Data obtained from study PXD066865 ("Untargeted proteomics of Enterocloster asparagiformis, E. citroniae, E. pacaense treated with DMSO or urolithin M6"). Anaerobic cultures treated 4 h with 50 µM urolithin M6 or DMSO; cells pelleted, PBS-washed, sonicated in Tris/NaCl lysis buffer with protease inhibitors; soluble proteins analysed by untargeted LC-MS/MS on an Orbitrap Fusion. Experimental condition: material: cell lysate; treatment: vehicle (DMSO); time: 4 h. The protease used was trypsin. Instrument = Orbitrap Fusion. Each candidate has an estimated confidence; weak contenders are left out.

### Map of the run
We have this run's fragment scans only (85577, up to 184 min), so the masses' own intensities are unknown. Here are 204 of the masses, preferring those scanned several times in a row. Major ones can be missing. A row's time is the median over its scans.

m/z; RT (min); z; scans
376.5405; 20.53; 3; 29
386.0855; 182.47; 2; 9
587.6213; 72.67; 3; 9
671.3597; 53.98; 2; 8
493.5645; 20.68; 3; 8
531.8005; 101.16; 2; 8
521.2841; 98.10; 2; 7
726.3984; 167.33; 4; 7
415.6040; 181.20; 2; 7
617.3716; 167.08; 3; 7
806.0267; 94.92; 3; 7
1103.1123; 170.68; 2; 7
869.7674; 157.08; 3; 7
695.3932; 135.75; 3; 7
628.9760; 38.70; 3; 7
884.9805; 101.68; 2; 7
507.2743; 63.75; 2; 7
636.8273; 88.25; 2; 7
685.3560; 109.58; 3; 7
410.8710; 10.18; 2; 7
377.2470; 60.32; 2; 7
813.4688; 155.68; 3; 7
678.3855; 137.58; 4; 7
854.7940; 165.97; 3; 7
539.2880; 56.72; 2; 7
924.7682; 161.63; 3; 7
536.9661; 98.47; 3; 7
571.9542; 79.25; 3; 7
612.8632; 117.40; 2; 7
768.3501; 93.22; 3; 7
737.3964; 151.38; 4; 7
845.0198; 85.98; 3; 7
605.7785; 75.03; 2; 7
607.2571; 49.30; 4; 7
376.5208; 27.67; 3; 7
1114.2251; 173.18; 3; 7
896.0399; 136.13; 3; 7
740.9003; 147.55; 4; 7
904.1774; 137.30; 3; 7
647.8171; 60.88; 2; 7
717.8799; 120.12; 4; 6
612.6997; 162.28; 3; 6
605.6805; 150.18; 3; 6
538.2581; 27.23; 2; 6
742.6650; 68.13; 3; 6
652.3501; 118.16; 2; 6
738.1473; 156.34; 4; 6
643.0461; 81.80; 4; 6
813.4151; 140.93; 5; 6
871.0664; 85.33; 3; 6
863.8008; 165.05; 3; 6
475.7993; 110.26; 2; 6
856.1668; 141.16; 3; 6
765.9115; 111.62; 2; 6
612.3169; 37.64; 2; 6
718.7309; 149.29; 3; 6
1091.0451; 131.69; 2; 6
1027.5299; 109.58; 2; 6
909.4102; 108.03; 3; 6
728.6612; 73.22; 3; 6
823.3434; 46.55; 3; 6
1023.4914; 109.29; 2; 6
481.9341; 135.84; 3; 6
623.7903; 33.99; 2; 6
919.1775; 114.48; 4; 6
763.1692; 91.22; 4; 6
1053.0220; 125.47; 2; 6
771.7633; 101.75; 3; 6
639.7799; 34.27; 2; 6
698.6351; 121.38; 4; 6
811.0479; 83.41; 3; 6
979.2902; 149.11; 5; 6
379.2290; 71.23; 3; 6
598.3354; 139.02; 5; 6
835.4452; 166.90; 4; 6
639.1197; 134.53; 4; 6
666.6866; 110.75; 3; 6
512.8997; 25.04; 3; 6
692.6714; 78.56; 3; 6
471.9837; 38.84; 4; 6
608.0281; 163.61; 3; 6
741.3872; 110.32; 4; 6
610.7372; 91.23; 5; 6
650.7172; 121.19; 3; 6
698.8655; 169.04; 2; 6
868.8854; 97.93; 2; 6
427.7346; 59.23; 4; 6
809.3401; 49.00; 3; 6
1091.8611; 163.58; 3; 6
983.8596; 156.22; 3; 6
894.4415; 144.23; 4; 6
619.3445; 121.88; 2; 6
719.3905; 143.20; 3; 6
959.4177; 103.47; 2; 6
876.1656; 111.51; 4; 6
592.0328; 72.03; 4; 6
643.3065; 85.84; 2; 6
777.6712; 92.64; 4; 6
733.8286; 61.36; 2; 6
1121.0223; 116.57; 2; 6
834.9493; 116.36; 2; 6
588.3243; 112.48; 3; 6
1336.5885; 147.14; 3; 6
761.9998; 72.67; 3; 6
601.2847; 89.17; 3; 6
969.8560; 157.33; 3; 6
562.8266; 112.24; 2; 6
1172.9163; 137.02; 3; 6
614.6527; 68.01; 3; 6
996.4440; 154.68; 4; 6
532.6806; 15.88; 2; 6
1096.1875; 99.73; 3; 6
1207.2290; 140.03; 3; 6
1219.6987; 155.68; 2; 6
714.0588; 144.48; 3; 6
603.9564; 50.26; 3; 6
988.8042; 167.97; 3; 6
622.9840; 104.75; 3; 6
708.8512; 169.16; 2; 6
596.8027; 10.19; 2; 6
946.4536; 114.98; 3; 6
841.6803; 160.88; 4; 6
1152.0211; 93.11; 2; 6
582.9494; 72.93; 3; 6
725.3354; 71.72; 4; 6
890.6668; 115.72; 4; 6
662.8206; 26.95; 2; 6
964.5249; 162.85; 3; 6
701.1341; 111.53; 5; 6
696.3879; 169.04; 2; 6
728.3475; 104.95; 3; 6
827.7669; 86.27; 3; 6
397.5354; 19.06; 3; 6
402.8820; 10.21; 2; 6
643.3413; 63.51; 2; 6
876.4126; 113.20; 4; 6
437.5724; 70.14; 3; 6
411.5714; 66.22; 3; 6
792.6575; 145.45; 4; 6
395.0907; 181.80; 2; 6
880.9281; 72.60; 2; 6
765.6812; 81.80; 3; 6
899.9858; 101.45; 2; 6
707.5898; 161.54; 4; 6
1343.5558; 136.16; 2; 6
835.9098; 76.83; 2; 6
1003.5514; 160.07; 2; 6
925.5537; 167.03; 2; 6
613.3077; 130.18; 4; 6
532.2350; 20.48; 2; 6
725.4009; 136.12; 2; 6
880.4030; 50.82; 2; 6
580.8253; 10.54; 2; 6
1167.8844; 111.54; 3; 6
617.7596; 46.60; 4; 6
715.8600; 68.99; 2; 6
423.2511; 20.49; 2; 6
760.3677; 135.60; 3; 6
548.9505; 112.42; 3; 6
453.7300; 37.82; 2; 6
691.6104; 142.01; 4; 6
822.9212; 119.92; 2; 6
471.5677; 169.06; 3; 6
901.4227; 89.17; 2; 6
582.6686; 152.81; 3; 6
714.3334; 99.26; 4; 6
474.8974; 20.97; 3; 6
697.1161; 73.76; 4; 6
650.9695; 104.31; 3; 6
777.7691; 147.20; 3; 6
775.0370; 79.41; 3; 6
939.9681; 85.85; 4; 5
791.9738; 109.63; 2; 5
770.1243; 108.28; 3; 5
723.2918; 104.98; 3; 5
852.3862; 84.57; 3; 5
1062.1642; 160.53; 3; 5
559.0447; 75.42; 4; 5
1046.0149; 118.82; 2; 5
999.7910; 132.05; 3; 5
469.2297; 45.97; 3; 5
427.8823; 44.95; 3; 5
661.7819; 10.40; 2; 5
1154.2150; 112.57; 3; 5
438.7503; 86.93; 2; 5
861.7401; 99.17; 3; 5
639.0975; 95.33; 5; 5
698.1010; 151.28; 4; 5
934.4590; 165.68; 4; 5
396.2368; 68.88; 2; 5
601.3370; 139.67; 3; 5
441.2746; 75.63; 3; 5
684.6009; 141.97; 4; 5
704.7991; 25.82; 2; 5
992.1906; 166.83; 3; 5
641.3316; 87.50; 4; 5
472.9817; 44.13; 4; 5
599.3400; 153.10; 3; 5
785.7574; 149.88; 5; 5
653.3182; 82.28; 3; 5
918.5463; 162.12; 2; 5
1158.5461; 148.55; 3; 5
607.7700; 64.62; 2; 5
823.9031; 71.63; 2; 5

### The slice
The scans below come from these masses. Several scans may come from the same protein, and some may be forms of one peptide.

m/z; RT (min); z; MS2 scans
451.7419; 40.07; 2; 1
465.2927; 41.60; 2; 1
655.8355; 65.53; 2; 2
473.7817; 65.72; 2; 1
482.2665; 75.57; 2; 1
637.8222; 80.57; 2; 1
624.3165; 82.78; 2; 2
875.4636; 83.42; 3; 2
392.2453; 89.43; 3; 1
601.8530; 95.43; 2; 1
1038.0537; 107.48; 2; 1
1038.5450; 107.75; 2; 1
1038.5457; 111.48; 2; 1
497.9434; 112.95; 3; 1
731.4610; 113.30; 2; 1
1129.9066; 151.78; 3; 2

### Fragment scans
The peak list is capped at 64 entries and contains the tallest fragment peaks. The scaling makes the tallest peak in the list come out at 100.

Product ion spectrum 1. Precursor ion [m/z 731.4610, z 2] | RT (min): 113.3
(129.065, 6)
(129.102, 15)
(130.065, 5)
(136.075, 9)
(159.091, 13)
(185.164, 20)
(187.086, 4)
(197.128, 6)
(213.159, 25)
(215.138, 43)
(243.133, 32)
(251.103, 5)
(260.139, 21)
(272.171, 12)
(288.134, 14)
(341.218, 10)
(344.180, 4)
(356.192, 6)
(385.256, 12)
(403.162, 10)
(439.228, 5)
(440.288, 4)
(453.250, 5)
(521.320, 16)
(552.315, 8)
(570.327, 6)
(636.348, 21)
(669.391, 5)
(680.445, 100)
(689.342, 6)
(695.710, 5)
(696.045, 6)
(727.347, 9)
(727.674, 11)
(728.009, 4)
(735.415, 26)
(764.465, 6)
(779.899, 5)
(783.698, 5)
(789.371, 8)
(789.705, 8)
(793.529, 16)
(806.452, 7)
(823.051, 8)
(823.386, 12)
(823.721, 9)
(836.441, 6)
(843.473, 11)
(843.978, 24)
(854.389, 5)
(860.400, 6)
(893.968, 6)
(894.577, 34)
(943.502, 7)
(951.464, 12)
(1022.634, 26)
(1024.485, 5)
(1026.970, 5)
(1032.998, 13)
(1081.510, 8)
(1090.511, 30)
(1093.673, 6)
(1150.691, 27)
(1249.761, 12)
Peak labels: 272.171 is y2, 385.256 is y3, 680.445 is y6, 793.529 is y7, 894.577 is y8, 1022.634 is y9, 1093.673 is y10, 1150.691 is y11, 1249.761 is y12, 213.159 is b2, 440.288 is b5, 669.391 is b7, 764.465 is b8-H2O, 185.164 is a2, 356.192 is int(VGAQ)
Candidate peptides:
1. LVVGAQTIPVVIPR - near certain
Protein: non-specific serine/threonine protein kinase (pknB, A0AA41FH25, Enterocloster citroniae)

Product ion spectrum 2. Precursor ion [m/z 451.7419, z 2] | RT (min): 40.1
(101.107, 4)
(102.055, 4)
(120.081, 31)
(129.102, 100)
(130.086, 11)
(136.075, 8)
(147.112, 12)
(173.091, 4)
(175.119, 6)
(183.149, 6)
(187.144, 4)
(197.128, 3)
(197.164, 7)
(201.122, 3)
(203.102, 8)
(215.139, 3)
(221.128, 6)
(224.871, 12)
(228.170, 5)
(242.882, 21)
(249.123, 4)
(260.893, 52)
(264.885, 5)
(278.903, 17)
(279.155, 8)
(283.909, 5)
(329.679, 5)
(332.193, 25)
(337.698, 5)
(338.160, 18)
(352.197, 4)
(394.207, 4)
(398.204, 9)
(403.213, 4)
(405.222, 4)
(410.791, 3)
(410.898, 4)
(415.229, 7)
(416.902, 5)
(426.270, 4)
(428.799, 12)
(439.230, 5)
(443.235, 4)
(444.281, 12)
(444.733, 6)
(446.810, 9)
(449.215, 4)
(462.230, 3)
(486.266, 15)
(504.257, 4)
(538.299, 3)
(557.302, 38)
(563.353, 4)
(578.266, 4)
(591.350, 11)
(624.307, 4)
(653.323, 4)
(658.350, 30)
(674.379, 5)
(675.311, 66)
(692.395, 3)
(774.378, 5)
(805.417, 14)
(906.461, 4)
Peak labels: 175.119 is y1, 449.215 is y3, 578.266 is y4, 675.311 is y5, 338.160 is y5^2, 774.378 is y6, 228.170 is b2, 101.107 is a1, 102.055 is imm(E)
Candidate peptides:
1. KVPEC[+58.0055]IR - very likely
Protein: Beta-ketoacyl-[acyl-carrier-protein] synthase III (fabH, A0A3E2V902, Enterocloster citroniae)

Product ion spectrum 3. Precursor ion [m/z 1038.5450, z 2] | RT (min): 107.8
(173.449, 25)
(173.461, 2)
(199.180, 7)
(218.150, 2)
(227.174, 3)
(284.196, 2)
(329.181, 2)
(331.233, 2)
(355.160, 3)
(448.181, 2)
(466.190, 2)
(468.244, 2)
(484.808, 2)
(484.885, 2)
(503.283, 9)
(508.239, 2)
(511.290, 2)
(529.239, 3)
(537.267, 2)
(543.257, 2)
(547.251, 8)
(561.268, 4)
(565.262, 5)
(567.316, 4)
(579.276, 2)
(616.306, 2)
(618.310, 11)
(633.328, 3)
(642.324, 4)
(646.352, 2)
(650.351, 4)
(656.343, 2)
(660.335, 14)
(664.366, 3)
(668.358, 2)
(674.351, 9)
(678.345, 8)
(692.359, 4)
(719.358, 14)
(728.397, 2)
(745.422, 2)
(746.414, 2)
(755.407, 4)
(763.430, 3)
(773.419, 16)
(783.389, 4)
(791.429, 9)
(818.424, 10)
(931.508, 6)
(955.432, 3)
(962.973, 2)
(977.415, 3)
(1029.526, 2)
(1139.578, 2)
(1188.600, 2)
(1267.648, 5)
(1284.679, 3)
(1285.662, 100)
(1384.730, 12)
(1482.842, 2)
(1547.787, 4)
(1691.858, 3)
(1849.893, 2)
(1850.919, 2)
Peak labels: 218.150 is y2, 331.233 is y3, 503.283 is y5, 618.310 is y6, 719.358 is y7, 818.424 is y8, 931.508 is y9, 1188.600 is y11, 1285.662 is y12, 1384.730 is y13, 1547.787 is y14, 1691.858 is y16, 1849.893 is y18, 227.174 is b2, 284.196 is b3, 692.359 is b7, 791.429 is b8, 1267.648 is y12-H2O, 511.290 is b6-H2O, 674.351 is b7-H2O, 773.419 is b8-H2O, 199.180 is a2, 664.366 is a7, 763.430 is a8, 1029.526 is precursor-H2O^2, 329.181 is int(IGTG), 355.160 is int(PEQ), 468.244 is int(PEQI), 567.316 is int(PEQIV), 668.358 is int(PEQIVT)
Candidate peptides:
1. IIGTGSYVPEQIVTN(+0.98)GDLAK - near certain
Protein: Beta-ketoacyl-[acyl-carrier-protein] synthase III (fabH, A0A3E2V902, Enterocloster citroniae)

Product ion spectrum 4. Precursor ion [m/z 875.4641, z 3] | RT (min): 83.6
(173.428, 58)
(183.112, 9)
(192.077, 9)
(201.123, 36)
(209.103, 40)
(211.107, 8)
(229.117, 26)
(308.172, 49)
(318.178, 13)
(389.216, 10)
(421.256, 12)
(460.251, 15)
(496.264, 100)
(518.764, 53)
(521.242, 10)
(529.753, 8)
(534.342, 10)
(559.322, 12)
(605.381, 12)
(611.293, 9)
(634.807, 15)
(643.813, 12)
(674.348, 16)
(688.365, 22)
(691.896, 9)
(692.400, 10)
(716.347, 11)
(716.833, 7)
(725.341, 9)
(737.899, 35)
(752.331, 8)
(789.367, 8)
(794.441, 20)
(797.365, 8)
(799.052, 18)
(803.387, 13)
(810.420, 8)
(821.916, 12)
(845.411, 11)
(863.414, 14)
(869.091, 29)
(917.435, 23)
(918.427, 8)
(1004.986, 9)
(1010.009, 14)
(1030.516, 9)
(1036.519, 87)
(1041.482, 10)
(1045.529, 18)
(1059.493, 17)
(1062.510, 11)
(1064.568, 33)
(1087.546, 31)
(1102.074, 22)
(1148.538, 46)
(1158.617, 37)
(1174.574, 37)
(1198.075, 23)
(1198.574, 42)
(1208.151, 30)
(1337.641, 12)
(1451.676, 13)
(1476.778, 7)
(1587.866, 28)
Peak labels: no assignments
Candidate peptides: none found
Part of the spectrum fits: EVVGDDHIGHINYSGLNEDVAAGNK (3+), giving 229.117 is b2, 318.178 is y3, 389.216 is y4, 460.251 is y5, 559.322 is y6, 674.348 is y7, 803.387 is y8, 917.435 is y9, 1030.516 is y10, 1174.574 is y12, 1337.641 is y13, 1451.676 is y14

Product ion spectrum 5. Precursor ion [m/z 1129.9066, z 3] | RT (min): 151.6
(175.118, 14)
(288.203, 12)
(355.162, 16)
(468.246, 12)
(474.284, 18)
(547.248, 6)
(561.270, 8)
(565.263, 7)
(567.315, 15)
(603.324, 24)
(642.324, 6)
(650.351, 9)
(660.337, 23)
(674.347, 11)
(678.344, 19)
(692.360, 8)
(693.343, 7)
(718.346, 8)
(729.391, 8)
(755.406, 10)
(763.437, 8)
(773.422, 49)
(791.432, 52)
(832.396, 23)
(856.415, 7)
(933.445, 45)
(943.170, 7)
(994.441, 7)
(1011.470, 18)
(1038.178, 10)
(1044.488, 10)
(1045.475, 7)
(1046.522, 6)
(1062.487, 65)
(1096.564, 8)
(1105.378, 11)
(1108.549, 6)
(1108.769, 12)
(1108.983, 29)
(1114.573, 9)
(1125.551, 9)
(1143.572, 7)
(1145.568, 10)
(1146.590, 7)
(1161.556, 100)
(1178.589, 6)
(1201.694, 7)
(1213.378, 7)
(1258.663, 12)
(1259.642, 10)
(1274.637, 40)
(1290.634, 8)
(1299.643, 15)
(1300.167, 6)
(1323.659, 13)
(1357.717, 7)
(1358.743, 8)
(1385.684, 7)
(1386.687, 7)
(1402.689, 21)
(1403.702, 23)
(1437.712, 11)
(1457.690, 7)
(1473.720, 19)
Peak labels: 175.118 is y1, 288.203 is y2, 474.284 is y3, 603.324 is y4, 718.346 is y5, 832.396 is y6, 933.445 is y7, 1062.487 is y8, 1161.556 is y9, 1274.637 is y10, 1402.689 is y11, 1473.720 is y12, 692.360 is b7, 791.432 is b8, 1145.568 is b11, 1258.663 is b12, 1357.717 is b13, 1044.488 is y8-H2O, 1045.475 is y8-NH3, 1385.684 is y11-NH3, 693.343 is y11-NH3^2, 1290.634 is y22-NH3^2, 674.347 is b7-H2O, 773.422 is b8-H2O, 763.437 is a8, 355.162 is int(PEQ), 468.246 is int(PEQI), 567.315 is int(PEQIV), 1386.687 is y11-NH3+i, 1403.702 is y11+i
Candidate peptides:
1. IIGTGSYVPEQIVTNNDLAQIVETNDEWIR - near certain
Protein: a variant or close relative of Beta-ketoacyl-[acyl-carrier-protein] synthase III (fabH, A0A3E2V902, Enterocloster citroniae)

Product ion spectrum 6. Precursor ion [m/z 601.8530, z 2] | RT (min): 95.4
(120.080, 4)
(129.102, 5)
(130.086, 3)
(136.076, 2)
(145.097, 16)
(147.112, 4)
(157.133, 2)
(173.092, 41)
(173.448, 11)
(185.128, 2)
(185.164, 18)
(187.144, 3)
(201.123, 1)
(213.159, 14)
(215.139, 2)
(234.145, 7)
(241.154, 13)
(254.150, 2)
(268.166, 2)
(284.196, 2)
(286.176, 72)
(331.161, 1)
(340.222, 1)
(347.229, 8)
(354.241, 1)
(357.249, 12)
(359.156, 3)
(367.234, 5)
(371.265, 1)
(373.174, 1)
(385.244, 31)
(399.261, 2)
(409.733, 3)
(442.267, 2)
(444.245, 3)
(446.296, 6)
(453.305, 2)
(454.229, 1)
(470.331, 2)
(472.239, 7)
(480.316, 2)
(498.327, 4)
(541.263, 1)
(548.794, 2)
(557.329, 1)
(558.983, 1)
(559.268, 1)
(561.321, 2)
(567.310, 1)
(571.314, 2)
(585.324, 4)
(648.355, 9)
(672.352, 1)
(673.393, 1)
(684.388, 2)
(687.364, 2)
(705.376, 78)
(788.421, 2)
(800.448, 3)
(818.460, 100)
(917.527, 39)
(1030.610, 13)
Peak labels: 147.112 is y1, 234.145 is y2, 347.229 is y3, 446.296 is y4, 561.321 is y5, 648.355 is y6, 705.376 is y7, 818.460 is y8, 409.733 is y8^2, 917.527 is y9, 1030.610 is y10, 173.092 is b2, 286.176 is b3, 385.244 is b4, 498.327 is b5, 129.102 is y1-H2O, 130.086 is y1-NH3, 687.364 is y7-H2O, 800.448 is y8-H2O, 268.166 is b3-H2O, 367.234 is b4-H2O, 480.316 is b5-H2O, 145.097 is a2, 357.249 is a4, 470.331 is a5, 157.133 is int(AL-CO), 185.128 is int(AL), 185.164 is int(LV-CO), 201.123 is int(LS), 213.159 is int(LV), 284.196 is int(ALV), 359.156 is int(GSDV), 373.174 is int(IGSD)
Candidate peptides:
1. TALVIGSDVLSK - near certain
Protein: Beta-ketoacyl-[acyl-carrier-protein] synthase III (fabH, A0A3E2V902, Enterocloster citroniae)

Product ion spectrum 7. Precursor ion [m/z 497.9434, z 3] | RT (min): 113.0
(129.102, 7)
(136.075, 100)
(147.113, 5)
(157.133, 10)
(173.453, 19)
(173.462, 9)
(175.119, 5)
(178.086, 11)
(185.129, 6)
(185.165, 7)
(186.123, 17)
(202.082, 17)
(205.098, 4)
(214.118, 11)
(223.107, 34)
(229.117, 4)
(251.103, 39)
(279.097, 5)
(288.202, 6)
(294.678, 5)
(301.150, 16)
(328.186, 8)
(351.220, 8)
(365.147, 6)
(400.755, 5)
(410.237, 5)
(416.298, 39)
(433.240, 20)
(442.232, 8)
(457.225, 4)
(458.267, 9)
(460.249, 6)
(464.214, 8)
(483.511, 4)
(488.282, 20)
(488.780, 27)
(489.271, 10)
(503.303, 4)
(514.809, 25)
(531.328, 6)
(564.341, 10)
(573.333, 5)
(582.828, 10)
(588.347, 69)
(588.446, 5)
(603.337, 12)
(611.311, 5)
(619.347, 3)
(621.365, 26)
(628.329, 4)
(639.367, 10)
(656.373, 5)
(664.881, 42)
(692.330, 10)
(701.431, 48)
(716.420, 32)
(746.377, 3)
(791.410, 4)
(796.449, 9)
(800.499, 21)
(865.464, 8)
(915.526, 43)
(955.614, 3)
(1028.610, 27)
Peak labels: 147.113 is y1, 416.298 is y3, 531.328 is y4, 588.347 is y5, 294.678 is y5^2, 701.431 is y6, 351.220 is y6^2, 800.499 is y7, 400.755 is y7^2, 915.526 is y8, 458.267 is y8^2, 1028.610 is y9, 514.809 is y9^2, 564.341 is y10^2, 621.365 is y11^2, 664.881 is y12^2, 251.103 is b2, 365.147 is b3, 464.214 is b4, 692.330 is b6, 129.102 is y1-H2O, 656.373 is y12-NH3^2, 223.107 is a2, 186.123 is int(NV-CO), 202.082 is int(SN), 214.118 is int(NV), 229.117 is int(LD), 301.150 is int(SNV), 328.186 is int(VLD), 442.232 is int(NVLD), 136.075 is imm(Y)
Candidate peptides:
1. YSNVLDVIGDLRK - near certain
Protein: non-specific serine/threonine protein kinase (pknB, A0AA41FH25, Enterocloster citroniae)

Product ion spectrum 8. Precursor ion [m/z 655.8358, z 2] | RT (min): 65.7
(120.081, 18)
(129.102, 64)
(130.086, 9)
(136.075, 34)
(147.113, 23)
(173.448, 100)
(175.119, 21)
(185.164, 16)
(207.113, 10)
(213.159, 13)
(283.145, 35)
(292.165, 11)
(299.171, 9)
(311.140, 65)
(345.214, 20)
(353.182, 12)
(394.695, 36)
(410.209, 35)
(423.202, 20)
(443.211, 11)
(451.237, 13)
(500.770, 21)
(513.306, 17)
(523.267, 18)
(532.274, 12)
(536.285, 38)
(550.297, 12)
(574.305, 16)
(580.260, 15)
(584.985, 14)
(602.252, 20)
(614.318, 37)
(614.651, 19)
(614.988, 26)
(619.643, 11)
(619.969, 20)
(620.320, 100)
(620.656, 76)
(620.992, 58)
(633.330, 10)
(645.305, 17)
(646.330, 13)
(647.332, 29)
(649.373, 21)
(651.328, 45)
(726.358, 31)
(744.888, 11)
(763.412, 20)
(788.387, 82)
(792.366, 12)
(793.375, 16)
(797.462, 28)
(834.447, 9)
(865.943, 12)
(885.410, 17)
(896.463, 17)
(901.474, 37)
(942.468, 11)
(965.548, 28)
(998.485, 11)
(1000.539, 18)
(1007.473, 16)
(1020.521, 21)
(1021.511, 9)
Peak labels: 175.119 is y1, 523.267 is y4, 651.328 is y5, 788.387 is y6, 394.695 is y6^2, 901.474 is y7, 451.237 is y7^2, 1000.539 is y8, 500.770 is y8^2, 574.305 is y9^2, 311.140 is b2, 410.209 is b3, 283.145 is a2, 647.332 is precursor-NH3^2, 120.081 is imm(F), 136.075 is imm(Y)
Candidate peptides:
1. YFVIHQANYR - toss-up
2. YFVLHQANYR - toss-up
Protein: Beta-ketoacyl-[acyl-carrier-protein] synthase III (fabH, A0A3E2V902, Enterocloster citroniae)

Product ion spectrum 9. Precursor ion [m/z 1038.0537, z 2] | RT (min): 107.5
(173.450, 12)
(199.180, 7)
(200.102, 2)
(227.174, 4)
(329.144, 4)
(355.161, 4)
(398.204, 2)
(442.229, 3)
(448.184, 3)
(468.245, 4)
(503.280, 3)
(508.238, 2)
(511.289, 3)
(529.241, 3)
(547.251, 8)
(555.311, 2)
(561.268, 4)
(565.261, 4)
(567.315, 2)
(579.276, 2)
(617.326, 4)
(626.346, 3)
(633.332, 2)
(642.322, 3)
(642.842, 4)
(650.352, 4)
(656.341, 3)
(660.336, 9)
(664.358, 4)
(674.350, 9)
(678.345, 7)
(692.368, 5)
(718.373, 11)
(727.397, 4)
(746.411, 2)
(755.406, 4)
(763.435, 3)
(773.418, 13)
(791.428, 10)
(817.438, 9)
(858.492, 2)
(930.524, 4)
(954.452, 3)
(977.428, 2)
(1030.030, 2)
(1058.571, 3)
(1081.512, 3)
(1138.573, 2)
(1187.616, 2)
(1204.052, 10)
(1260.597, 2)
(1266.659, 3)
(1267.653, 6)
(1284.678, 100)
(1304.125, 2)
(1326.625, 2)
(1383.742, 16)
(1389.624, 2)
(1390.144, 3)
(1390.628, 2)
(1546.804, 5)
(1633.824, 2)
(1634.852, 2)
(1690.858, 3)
Against scan 3, the neutral mass is about 0.98 Da lighter. Shared peaks include that scan's b2, b7, b8 and y5. Moved by the same mass: that scan's y6 to 617.326, y7 to 718.373, y8 to 817.438, y9 to 930.524, y11 to 1187.616.
Peak labels: 503.280 is y5, 617.326 is y6, 718.373 is y7, 817.438 is y8, 930.524 is y9, 1058.571 is y10, 1187.616 is y11, 1284.678 is y12, 642.842 is y12^2, 1383.742 is y13, 1546.804 is y14, 1633.824 is y15, 1690.858 is y16, 227.174 is b2, 692.368 is b7, 791.428 is b8, 1266.659 is y12-H2O, 1267.653 is y12-NH3, 511.289 is b6-H2O, 674.350 is b7-H2O, 773.418 is b8-H2O, 199.180 is a2, 763.435 is a8, 355.161 is int(PEQ), 468.245 is int(PEQI), 567.315 is int(PEQIV)
Candidate peptides:
1. IIGTGSYVPEQIVTNGDLAK - near certain
Protein: Beta-ketoacyl-[acyl-carrier-protein] synthase III (fabH, A0A3E2V902, Enterocloster citroniae)

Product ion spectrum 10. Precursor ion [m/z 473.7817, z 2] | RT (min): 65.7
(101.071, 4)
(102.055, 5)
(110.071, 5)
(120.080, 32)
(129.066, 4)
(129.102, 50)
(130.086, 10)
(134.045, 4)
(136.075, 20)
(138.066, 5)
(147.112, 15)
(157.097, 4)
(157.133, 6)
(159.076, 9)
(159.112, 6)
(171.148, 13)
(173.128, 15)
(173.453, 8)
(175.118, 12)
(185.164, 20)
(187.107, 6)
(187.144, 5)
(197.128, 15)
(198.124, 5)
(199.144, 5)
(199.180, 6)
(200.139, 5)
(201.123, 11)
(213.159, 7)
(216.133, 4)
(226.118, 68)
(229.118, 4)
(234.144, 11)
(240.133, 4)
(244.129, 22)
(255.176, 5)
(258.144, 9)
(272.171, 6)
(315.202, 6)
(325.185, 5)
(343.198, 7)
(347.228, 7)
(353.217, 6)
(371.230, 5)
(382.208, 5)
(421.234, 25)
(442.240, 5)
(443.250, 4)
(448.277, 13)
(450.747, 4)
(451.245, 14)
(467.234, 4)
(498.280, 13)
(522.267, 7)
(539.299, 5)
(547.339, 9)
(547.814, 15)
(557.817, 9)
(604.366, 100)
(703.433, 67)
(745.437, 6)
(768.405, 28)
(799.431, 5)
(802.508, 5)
Peak labels: 147.112 is y1, 234.144 is y2, 347.228 is y3, 448.277 is y4, 547.339 is y5, 604.366 is y6, 703.433 is y7, 802.508 is y8, 244.129 is b3, 343.198 is b4, 129.102 is y1-H2O, 130.086 is y1-NH3, 226.118 is b3-H2O, 325.185 is b4-H2O, 382.208 is b5-H2O, 216.133 is a3, 315.202 is a4, 157.097 is int(VG), 159.112 is int(SV-CO), 171.148 is int(VV-CO), 173.128 is int(VT-CO), 187.107 is int(SV), 199.144 is int(VV), 201.123 is int(VT), 240.133 is int(GVT-H2O), 258.144 is int(GVT), 371.230 is int(GVTL)
Candidate peptides:
1. GSVVGVTLSK - near certain
Protein: non-specific serine/threonine protein kinase (pknB, A0AA41FH25, Enterocloster citroniae)

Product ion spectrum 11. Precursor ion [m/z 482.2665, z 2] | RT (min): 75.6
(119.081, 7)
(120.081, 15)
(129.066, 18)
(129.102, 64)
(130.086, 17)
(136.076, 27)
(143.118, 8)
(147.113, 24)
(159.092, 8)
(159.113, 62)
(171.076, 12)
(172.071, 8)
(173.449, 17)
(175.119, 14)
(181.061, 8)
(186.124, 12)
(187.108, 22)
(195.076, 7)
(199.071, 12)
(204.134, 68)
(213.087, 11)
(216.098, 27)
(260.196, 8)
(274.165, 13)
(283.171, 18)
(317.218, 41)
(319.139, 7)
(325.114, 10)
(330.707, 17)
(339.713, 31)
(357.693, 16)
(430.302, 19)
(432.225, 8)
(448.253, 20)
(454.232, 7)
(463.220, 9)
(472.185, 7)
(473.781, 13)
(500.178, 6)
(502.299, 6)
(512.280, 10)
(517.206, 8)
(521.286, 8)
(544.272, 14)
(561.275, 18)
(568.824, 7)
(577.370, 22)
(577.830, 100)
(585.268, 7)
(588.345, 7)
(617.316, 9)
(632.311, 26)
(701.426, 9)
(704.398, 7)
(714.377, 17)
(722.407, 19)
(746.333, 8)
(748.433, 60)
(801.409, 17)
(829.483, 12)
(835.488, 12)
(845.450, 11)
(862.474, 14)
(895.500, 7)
Peak labels: 147.113 is y1, 204.134 is y2, 317.218 is y3, 430.302 is y4, 577.370 is y5, 748.433 is y7, 862.474 is y8, 216.098 is b2, 129.102 is y1-H2O, 130.086 is y1-NH3, 186.124 is y2-H2O, 187.108 is y2-NH3, 845.450 is y8-NH3, 199.071 is b2-NH3, 517.206 is b5-NH3, 319.139 is int(GNF), 432.225 is int(GNFL), 120.081 is imm(F)
Candidate peptides:
1. TNGNFLLGK - near certain
Protein: a variant or close relative of Beta-ketoacyl-[acyl-carrier-protein] synthase III (fabH, A0A3E2V902, Enterocloster citroniae)

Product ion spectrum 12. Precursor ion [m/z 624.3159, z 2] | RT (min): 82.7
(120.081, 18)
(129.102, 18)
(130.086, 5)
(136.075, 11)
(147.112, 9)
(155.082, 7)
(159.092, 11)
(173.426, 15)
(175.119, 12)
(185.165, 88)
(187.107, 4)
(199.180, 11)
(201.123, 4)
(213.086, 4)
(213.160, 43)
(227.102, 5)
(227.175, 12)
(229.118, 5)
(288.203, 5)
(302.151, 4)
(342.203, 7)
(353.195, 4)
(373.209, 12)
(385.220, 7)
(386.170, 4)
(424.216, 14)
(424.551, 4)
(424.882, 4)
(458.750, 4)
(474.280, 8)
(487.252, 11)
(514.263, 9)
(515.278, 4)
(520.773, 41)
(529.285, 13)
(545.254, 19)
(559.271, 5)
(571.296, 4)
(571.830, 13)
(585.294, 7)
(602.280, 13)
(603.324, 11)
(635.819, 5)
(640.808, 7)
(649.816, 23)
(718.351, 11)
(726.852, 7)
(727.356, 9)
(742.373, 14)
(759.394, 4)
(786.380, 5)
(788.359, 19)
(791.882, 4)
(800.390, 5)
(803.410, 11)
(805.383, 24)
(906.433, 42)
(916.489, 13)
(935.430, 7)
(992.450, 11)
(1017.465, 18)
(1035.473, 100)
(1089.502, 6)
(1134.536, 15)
Peak labels: 175.119 is y1, 288.203 is y2, 474.280 is y3, 603.324 is y4, 718.351 is y5, 805.383 is y6, 906.433 is y7, 1035.473 is y8, 1134.536 is y9, 213.160 is b2, 342.203 is b3, 788.359 is y6-NH3, 1017.465 is y8-H2O, 185.165 is a2, 201.123 is int(VE-CO), 229.118 is int(VE), 159.092 is imm(W)
Candidate peptides:
1. IVETSDEWIR - near certain
Protein: Beta-ketoacyl-[acyl-carrier-protein] synthase III (fabH, A0A3E2V902, Enterocloster citroniae)

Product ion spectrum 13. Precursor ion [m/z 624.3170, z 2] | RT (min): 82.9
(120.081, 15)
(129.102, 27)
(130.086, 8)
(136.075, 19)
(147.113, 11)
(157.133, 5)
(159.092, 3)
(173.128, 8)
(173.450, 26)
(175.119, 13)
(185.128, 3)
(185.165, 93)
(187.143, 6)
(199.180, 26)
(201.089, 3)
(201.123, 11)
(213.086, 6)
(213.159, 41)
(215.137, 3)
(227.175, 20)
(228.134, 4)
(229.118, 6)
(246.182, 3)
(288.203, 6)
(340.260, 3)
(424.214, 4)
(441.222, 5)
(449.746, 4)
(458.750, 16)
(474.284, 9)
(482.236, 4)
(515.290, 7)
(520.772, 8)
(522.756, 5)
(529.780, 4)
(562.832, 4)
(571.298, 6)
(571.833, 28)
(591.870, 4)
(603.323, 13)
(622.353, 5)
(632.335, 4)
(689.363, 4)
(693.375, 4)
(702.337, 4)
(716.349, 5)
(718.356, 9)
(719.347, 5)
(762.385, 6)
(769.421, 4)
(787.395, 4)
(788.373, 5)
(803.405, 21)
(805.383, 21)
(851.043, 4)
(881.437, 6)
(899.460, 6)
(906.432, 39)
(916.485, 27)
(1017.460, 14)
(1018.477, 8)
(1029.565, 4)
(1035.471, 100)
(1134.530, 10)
The same precursor as scan 12 and at about the same time. Recurring here: that scan's y2, y3, y4, y5, y6, y7, y8 and y9.
Peak labels: 175.119 is y1, 288.203 is y2, 474.284 is y3, 603.323 is y4, 718.356 is y5, 805.383 is y6, 906.432 is y7, 1035.471 is y8, 1134.530 is y9, 213.159 is b2, 1017.460 is y8-H2O, 185.165 is a2, 201.123 is int(VE-CO), 229.118 is int(VE), 159.092 is imm(W)
Candidate peptides:
1. IVETSDEWIR - near certain
Protein: Beta-ketoacyl-[acyl-carrier-protein] synthase III (fabH, A0A3E2V902, Enterocloster citroniae)

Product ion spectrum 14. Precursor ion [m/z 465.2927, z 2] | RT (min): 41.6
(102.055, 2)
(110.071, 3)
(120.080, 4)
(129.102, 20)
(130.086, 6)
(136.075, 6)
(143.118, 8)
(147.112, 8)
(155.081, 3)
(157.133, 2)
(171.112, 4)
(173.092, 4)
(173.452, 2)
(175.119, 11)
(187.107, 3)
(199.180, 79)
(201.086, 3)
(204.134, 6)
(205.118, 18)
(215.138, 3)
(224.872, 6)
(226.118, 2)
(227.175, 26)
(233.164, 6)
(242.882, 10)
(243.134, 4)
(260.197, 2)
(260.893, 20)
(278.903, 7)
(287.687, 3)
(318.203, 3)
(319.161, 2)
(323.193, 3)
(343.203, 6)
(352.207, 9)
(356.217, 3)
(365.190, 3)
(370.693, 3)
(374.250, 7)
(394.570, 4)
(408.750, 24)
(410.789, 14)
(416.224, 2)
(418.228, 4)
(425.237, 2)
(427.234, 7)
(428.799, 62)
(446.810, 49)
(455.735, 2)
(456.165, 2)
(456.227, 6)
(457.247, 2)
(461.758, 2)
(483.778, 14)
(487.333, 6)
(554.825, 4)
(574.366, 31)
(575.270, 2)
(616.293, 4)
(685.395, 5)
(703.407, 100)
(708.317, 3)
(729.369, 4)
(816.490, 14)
Peak labels: 175.119 is y1, 374.250 is y3, 487.333 is y4, 574.366 is y5, 287.687 is y5^2, 703.407 is y6, 352.207 is y6^2, 816.490 is y7, 408.750 is y7^2, 227.175 is b2, 356.217 is b3, 685.395 is y6-H2O, 343.203 is y6-H2O^2, 425.237 is b4-H2O, 199.180 is a2, 215.138 is int(IE-CO), 243.134 is int(IE), 102.055 is imm(E)
Candidate peptides:
1. IIESIAKR - near certain
Protein: Beta-ketoacyl-[acyl-carrier-protein] synthase III (fabH, A0A3E2V902, Enterocloster citroniae)

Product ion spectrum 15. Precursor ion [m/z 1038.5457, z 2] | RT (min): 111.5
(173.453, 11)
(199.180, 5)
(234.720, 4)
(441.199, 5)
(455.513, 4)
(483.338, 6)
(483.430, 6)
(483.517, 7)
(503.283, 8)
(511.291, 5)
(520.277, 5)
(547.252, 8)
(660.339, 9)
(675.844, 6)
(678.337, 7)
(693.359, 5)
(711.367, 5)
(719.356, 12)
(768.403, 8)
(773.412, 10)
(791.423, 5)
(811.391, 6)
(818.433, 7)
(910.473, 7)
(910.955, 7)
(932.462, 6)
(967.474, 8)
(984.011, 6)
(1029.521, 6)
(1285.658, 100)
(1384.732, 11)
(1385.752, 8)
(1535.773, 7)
Same precursor as scan 3, but 4 min later. Shared peaks include scan 3's b8, y5, y7, y8, y12 and y13.
Peak labels: 503.283 is y5, 719.356 is y7, 818.433 is y8, 1285.658 is y12, 1384.732 is y13, 791.423 is b8, 511.291 is b6-H2O, 773.412 is b8-H2O, 199.180 is a2
Candidate peptides:
1. IIGTGSYVPEQIVTN(+0.98)GDLAK - very likely
Protein: Beta-ketoacyl-[acyl-carrier-protein] synthase III (fabH, A0A3E2V902, Enterocloster citroniae)

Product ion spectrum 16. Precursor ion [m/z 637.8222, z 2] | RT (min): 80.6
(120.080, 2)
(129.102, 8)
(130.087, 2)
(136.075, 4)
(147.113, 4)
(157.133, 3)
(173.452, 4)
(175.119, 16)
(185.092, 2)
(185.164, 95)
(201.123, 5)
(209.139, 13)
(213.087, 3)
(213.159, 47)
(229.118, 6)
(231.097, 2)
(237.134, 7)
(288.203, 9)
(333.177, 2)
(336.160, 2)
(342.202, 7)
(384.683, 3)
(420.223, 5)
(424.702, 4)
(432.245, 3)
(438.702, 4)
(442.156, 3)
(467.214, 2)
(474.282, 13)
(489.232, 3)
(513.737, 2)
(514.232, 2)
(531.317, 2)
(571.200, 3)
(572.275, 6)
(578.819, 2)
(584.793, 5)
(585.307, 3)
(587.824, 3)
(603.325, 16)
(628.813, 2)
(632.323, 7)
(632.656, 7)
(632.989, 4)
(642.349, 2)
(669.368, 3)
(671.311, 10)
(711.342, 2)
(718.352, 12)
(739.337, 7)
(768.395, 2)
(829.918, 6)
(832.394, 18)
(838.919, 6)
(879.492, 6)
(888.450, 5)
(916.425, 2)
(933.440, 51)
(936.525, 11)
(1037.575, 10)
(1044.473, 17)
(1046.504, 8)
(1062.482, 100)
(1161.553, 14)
Compared with scan 5, this peptide measures about 2113.07 Da lighter. Shared peaks include scan 5's y2, y3, y4, y5, y6, y7, y8 and y9.
Peak labels: 175.119 is y1, 288.203 is y2, 474.282 is y3, 603.325 is y4, 718.352 is y5, 832.394 is y6, 933.440 is y7, 1062.482 is y8, 1161.553 is y9, 213.159 is b2, 342.202 is b3, 1044.473 is y8-H2O, 572.275 is y9-H2O^2, 185.164 is a2, 628.813 is precursor-H2O^2, 201.123 is int(VE-CO), 213.087 is int(ET-H2O), 229.118 is int(VE), 231.097 is int(ET)
Candidate peptides:
1. IVETNDEWIR - near certain
Protein: a variant or close relative of Beta-ketoacyl-[acyl-carrier-protein] synthase III (fabH, A0A3E2V902, Enterocloster citroniae)

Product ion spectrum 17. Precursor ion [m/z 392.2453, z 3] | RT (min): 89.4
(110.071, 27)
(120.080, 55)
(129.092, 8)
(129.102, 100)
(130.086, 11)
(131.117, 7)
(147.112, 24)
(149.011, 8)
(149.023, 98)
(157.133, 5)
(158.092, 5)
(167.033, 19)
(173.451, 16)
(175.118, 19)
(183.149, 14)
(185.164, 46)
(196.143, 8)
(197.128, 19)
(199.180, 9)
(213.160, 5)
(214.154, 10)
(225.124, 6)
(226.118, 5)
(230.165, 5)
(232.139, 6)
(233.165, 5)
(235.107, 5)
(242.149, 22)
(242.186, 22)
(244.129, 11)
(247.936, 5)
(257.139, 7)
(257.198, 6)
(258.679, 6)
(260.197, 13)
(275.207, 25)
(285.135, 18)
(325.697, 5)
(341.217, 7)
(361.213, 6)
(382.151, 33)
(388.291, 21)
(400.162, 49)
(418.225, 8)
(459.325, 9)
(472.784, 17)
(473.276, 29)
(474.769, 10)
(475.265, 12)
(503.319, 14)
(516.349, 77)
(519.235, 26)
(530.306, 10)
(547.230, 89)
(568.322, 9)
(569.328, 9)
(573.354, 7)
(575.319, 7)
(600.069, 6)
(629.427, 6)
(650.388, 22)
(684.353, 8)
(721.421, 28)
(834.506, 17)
Peak labels: 147.112 is y1, 260.197 is y2, 388.291 is y3, 503.319 is y4, 650.388 is y5, 325.697 is y5^2, 721.421 is y6, 361.213 is y6^2, 834.506 is y7, 213.160 is b2, 341.217 is b3, 129.102 is y1-H2O, 130.086 is y1-NH3, 242.186 is y2-H2O, 472.784 is y8-H2O^2, 473.276 is y8-NH3^2, 185.164 is a2, 120.080 is imm(F)
Candidate peptides:
1. VIQLAFDKLK - near certain
Protein: Cell envelope-like function transcriptional attenuator common domain protein (CLOSTASPAR_01018, C0CVL5, [Clostridium] asparagiforme)
Probably co-isolated: HFDFLGALKK (3+), giving 275.207 is y2, 285.135 is b2, 400.162 is b3, 459.325 is y4, 516.349 is y5, 547.230 is b4

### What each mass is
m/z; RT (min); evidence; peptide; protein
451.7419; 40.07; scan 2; KVPEC[+58.0055]IR; fabH
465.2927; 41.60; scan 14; IIESIAKR; fabH
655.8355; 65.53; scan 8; YFVIHQANYR (I or L uncertain); fabH
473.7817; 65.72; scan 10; GSVVGVTLSK; pknB
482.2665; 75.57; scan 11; TNGNFLLGK; a variant or close relative of fabH
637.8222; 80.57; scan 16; IVETNDEWIR; a variant or close relative of fabH
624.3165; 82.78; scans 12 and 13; IVETSDEWIR; fabH
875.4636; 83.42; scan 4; unassigned; -
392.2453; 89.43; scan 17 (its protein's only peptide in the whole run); VIQLAFDKLK; Cell envelope-like function transcriptional attenuator common domain protein (C0CVL5) (rests on one peptide)
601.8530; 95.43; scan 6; TALVIGSDVLSK; fabH
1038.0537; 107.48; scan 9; IIGTGSYVPEQIVTNGDLAK; fabH
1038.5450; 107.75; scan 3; IIGTGSYVPEQIVTN(+0.98)GDLAK; fabH
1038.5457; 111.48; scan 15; IIGTGSYVPEQIVTN(+0.98)GDLAK; fabH
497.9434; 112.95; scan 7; YSNVLDVIGDLRK; pknB
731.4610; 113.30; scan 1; LVVGAQTIPVVIPR; pknB
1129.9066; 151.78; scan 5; IIGTGSYVPEQIVTNNDLAQIVETNDEWIR; a variant or close relative of fabH

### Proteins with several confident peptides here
- Scans 1, 7 and 10: 3 peptides of non-specific serine/threonine protein kinase (pknB, A0AA41FH25, Enterocloster citroniae). These scans cover residues 256-268, 466-475 and 672-685 of its 721 residues.
- Scans 2, 3, 5, 6, 8, 9, 11, 12, 13, 14, 15 and 16: 9 peptides of Beta-ketoacyl-[acyl-carrier-protein] synthase III (fabH, A0A3E2V902, Enterocloster citroniae) or of its close relatives.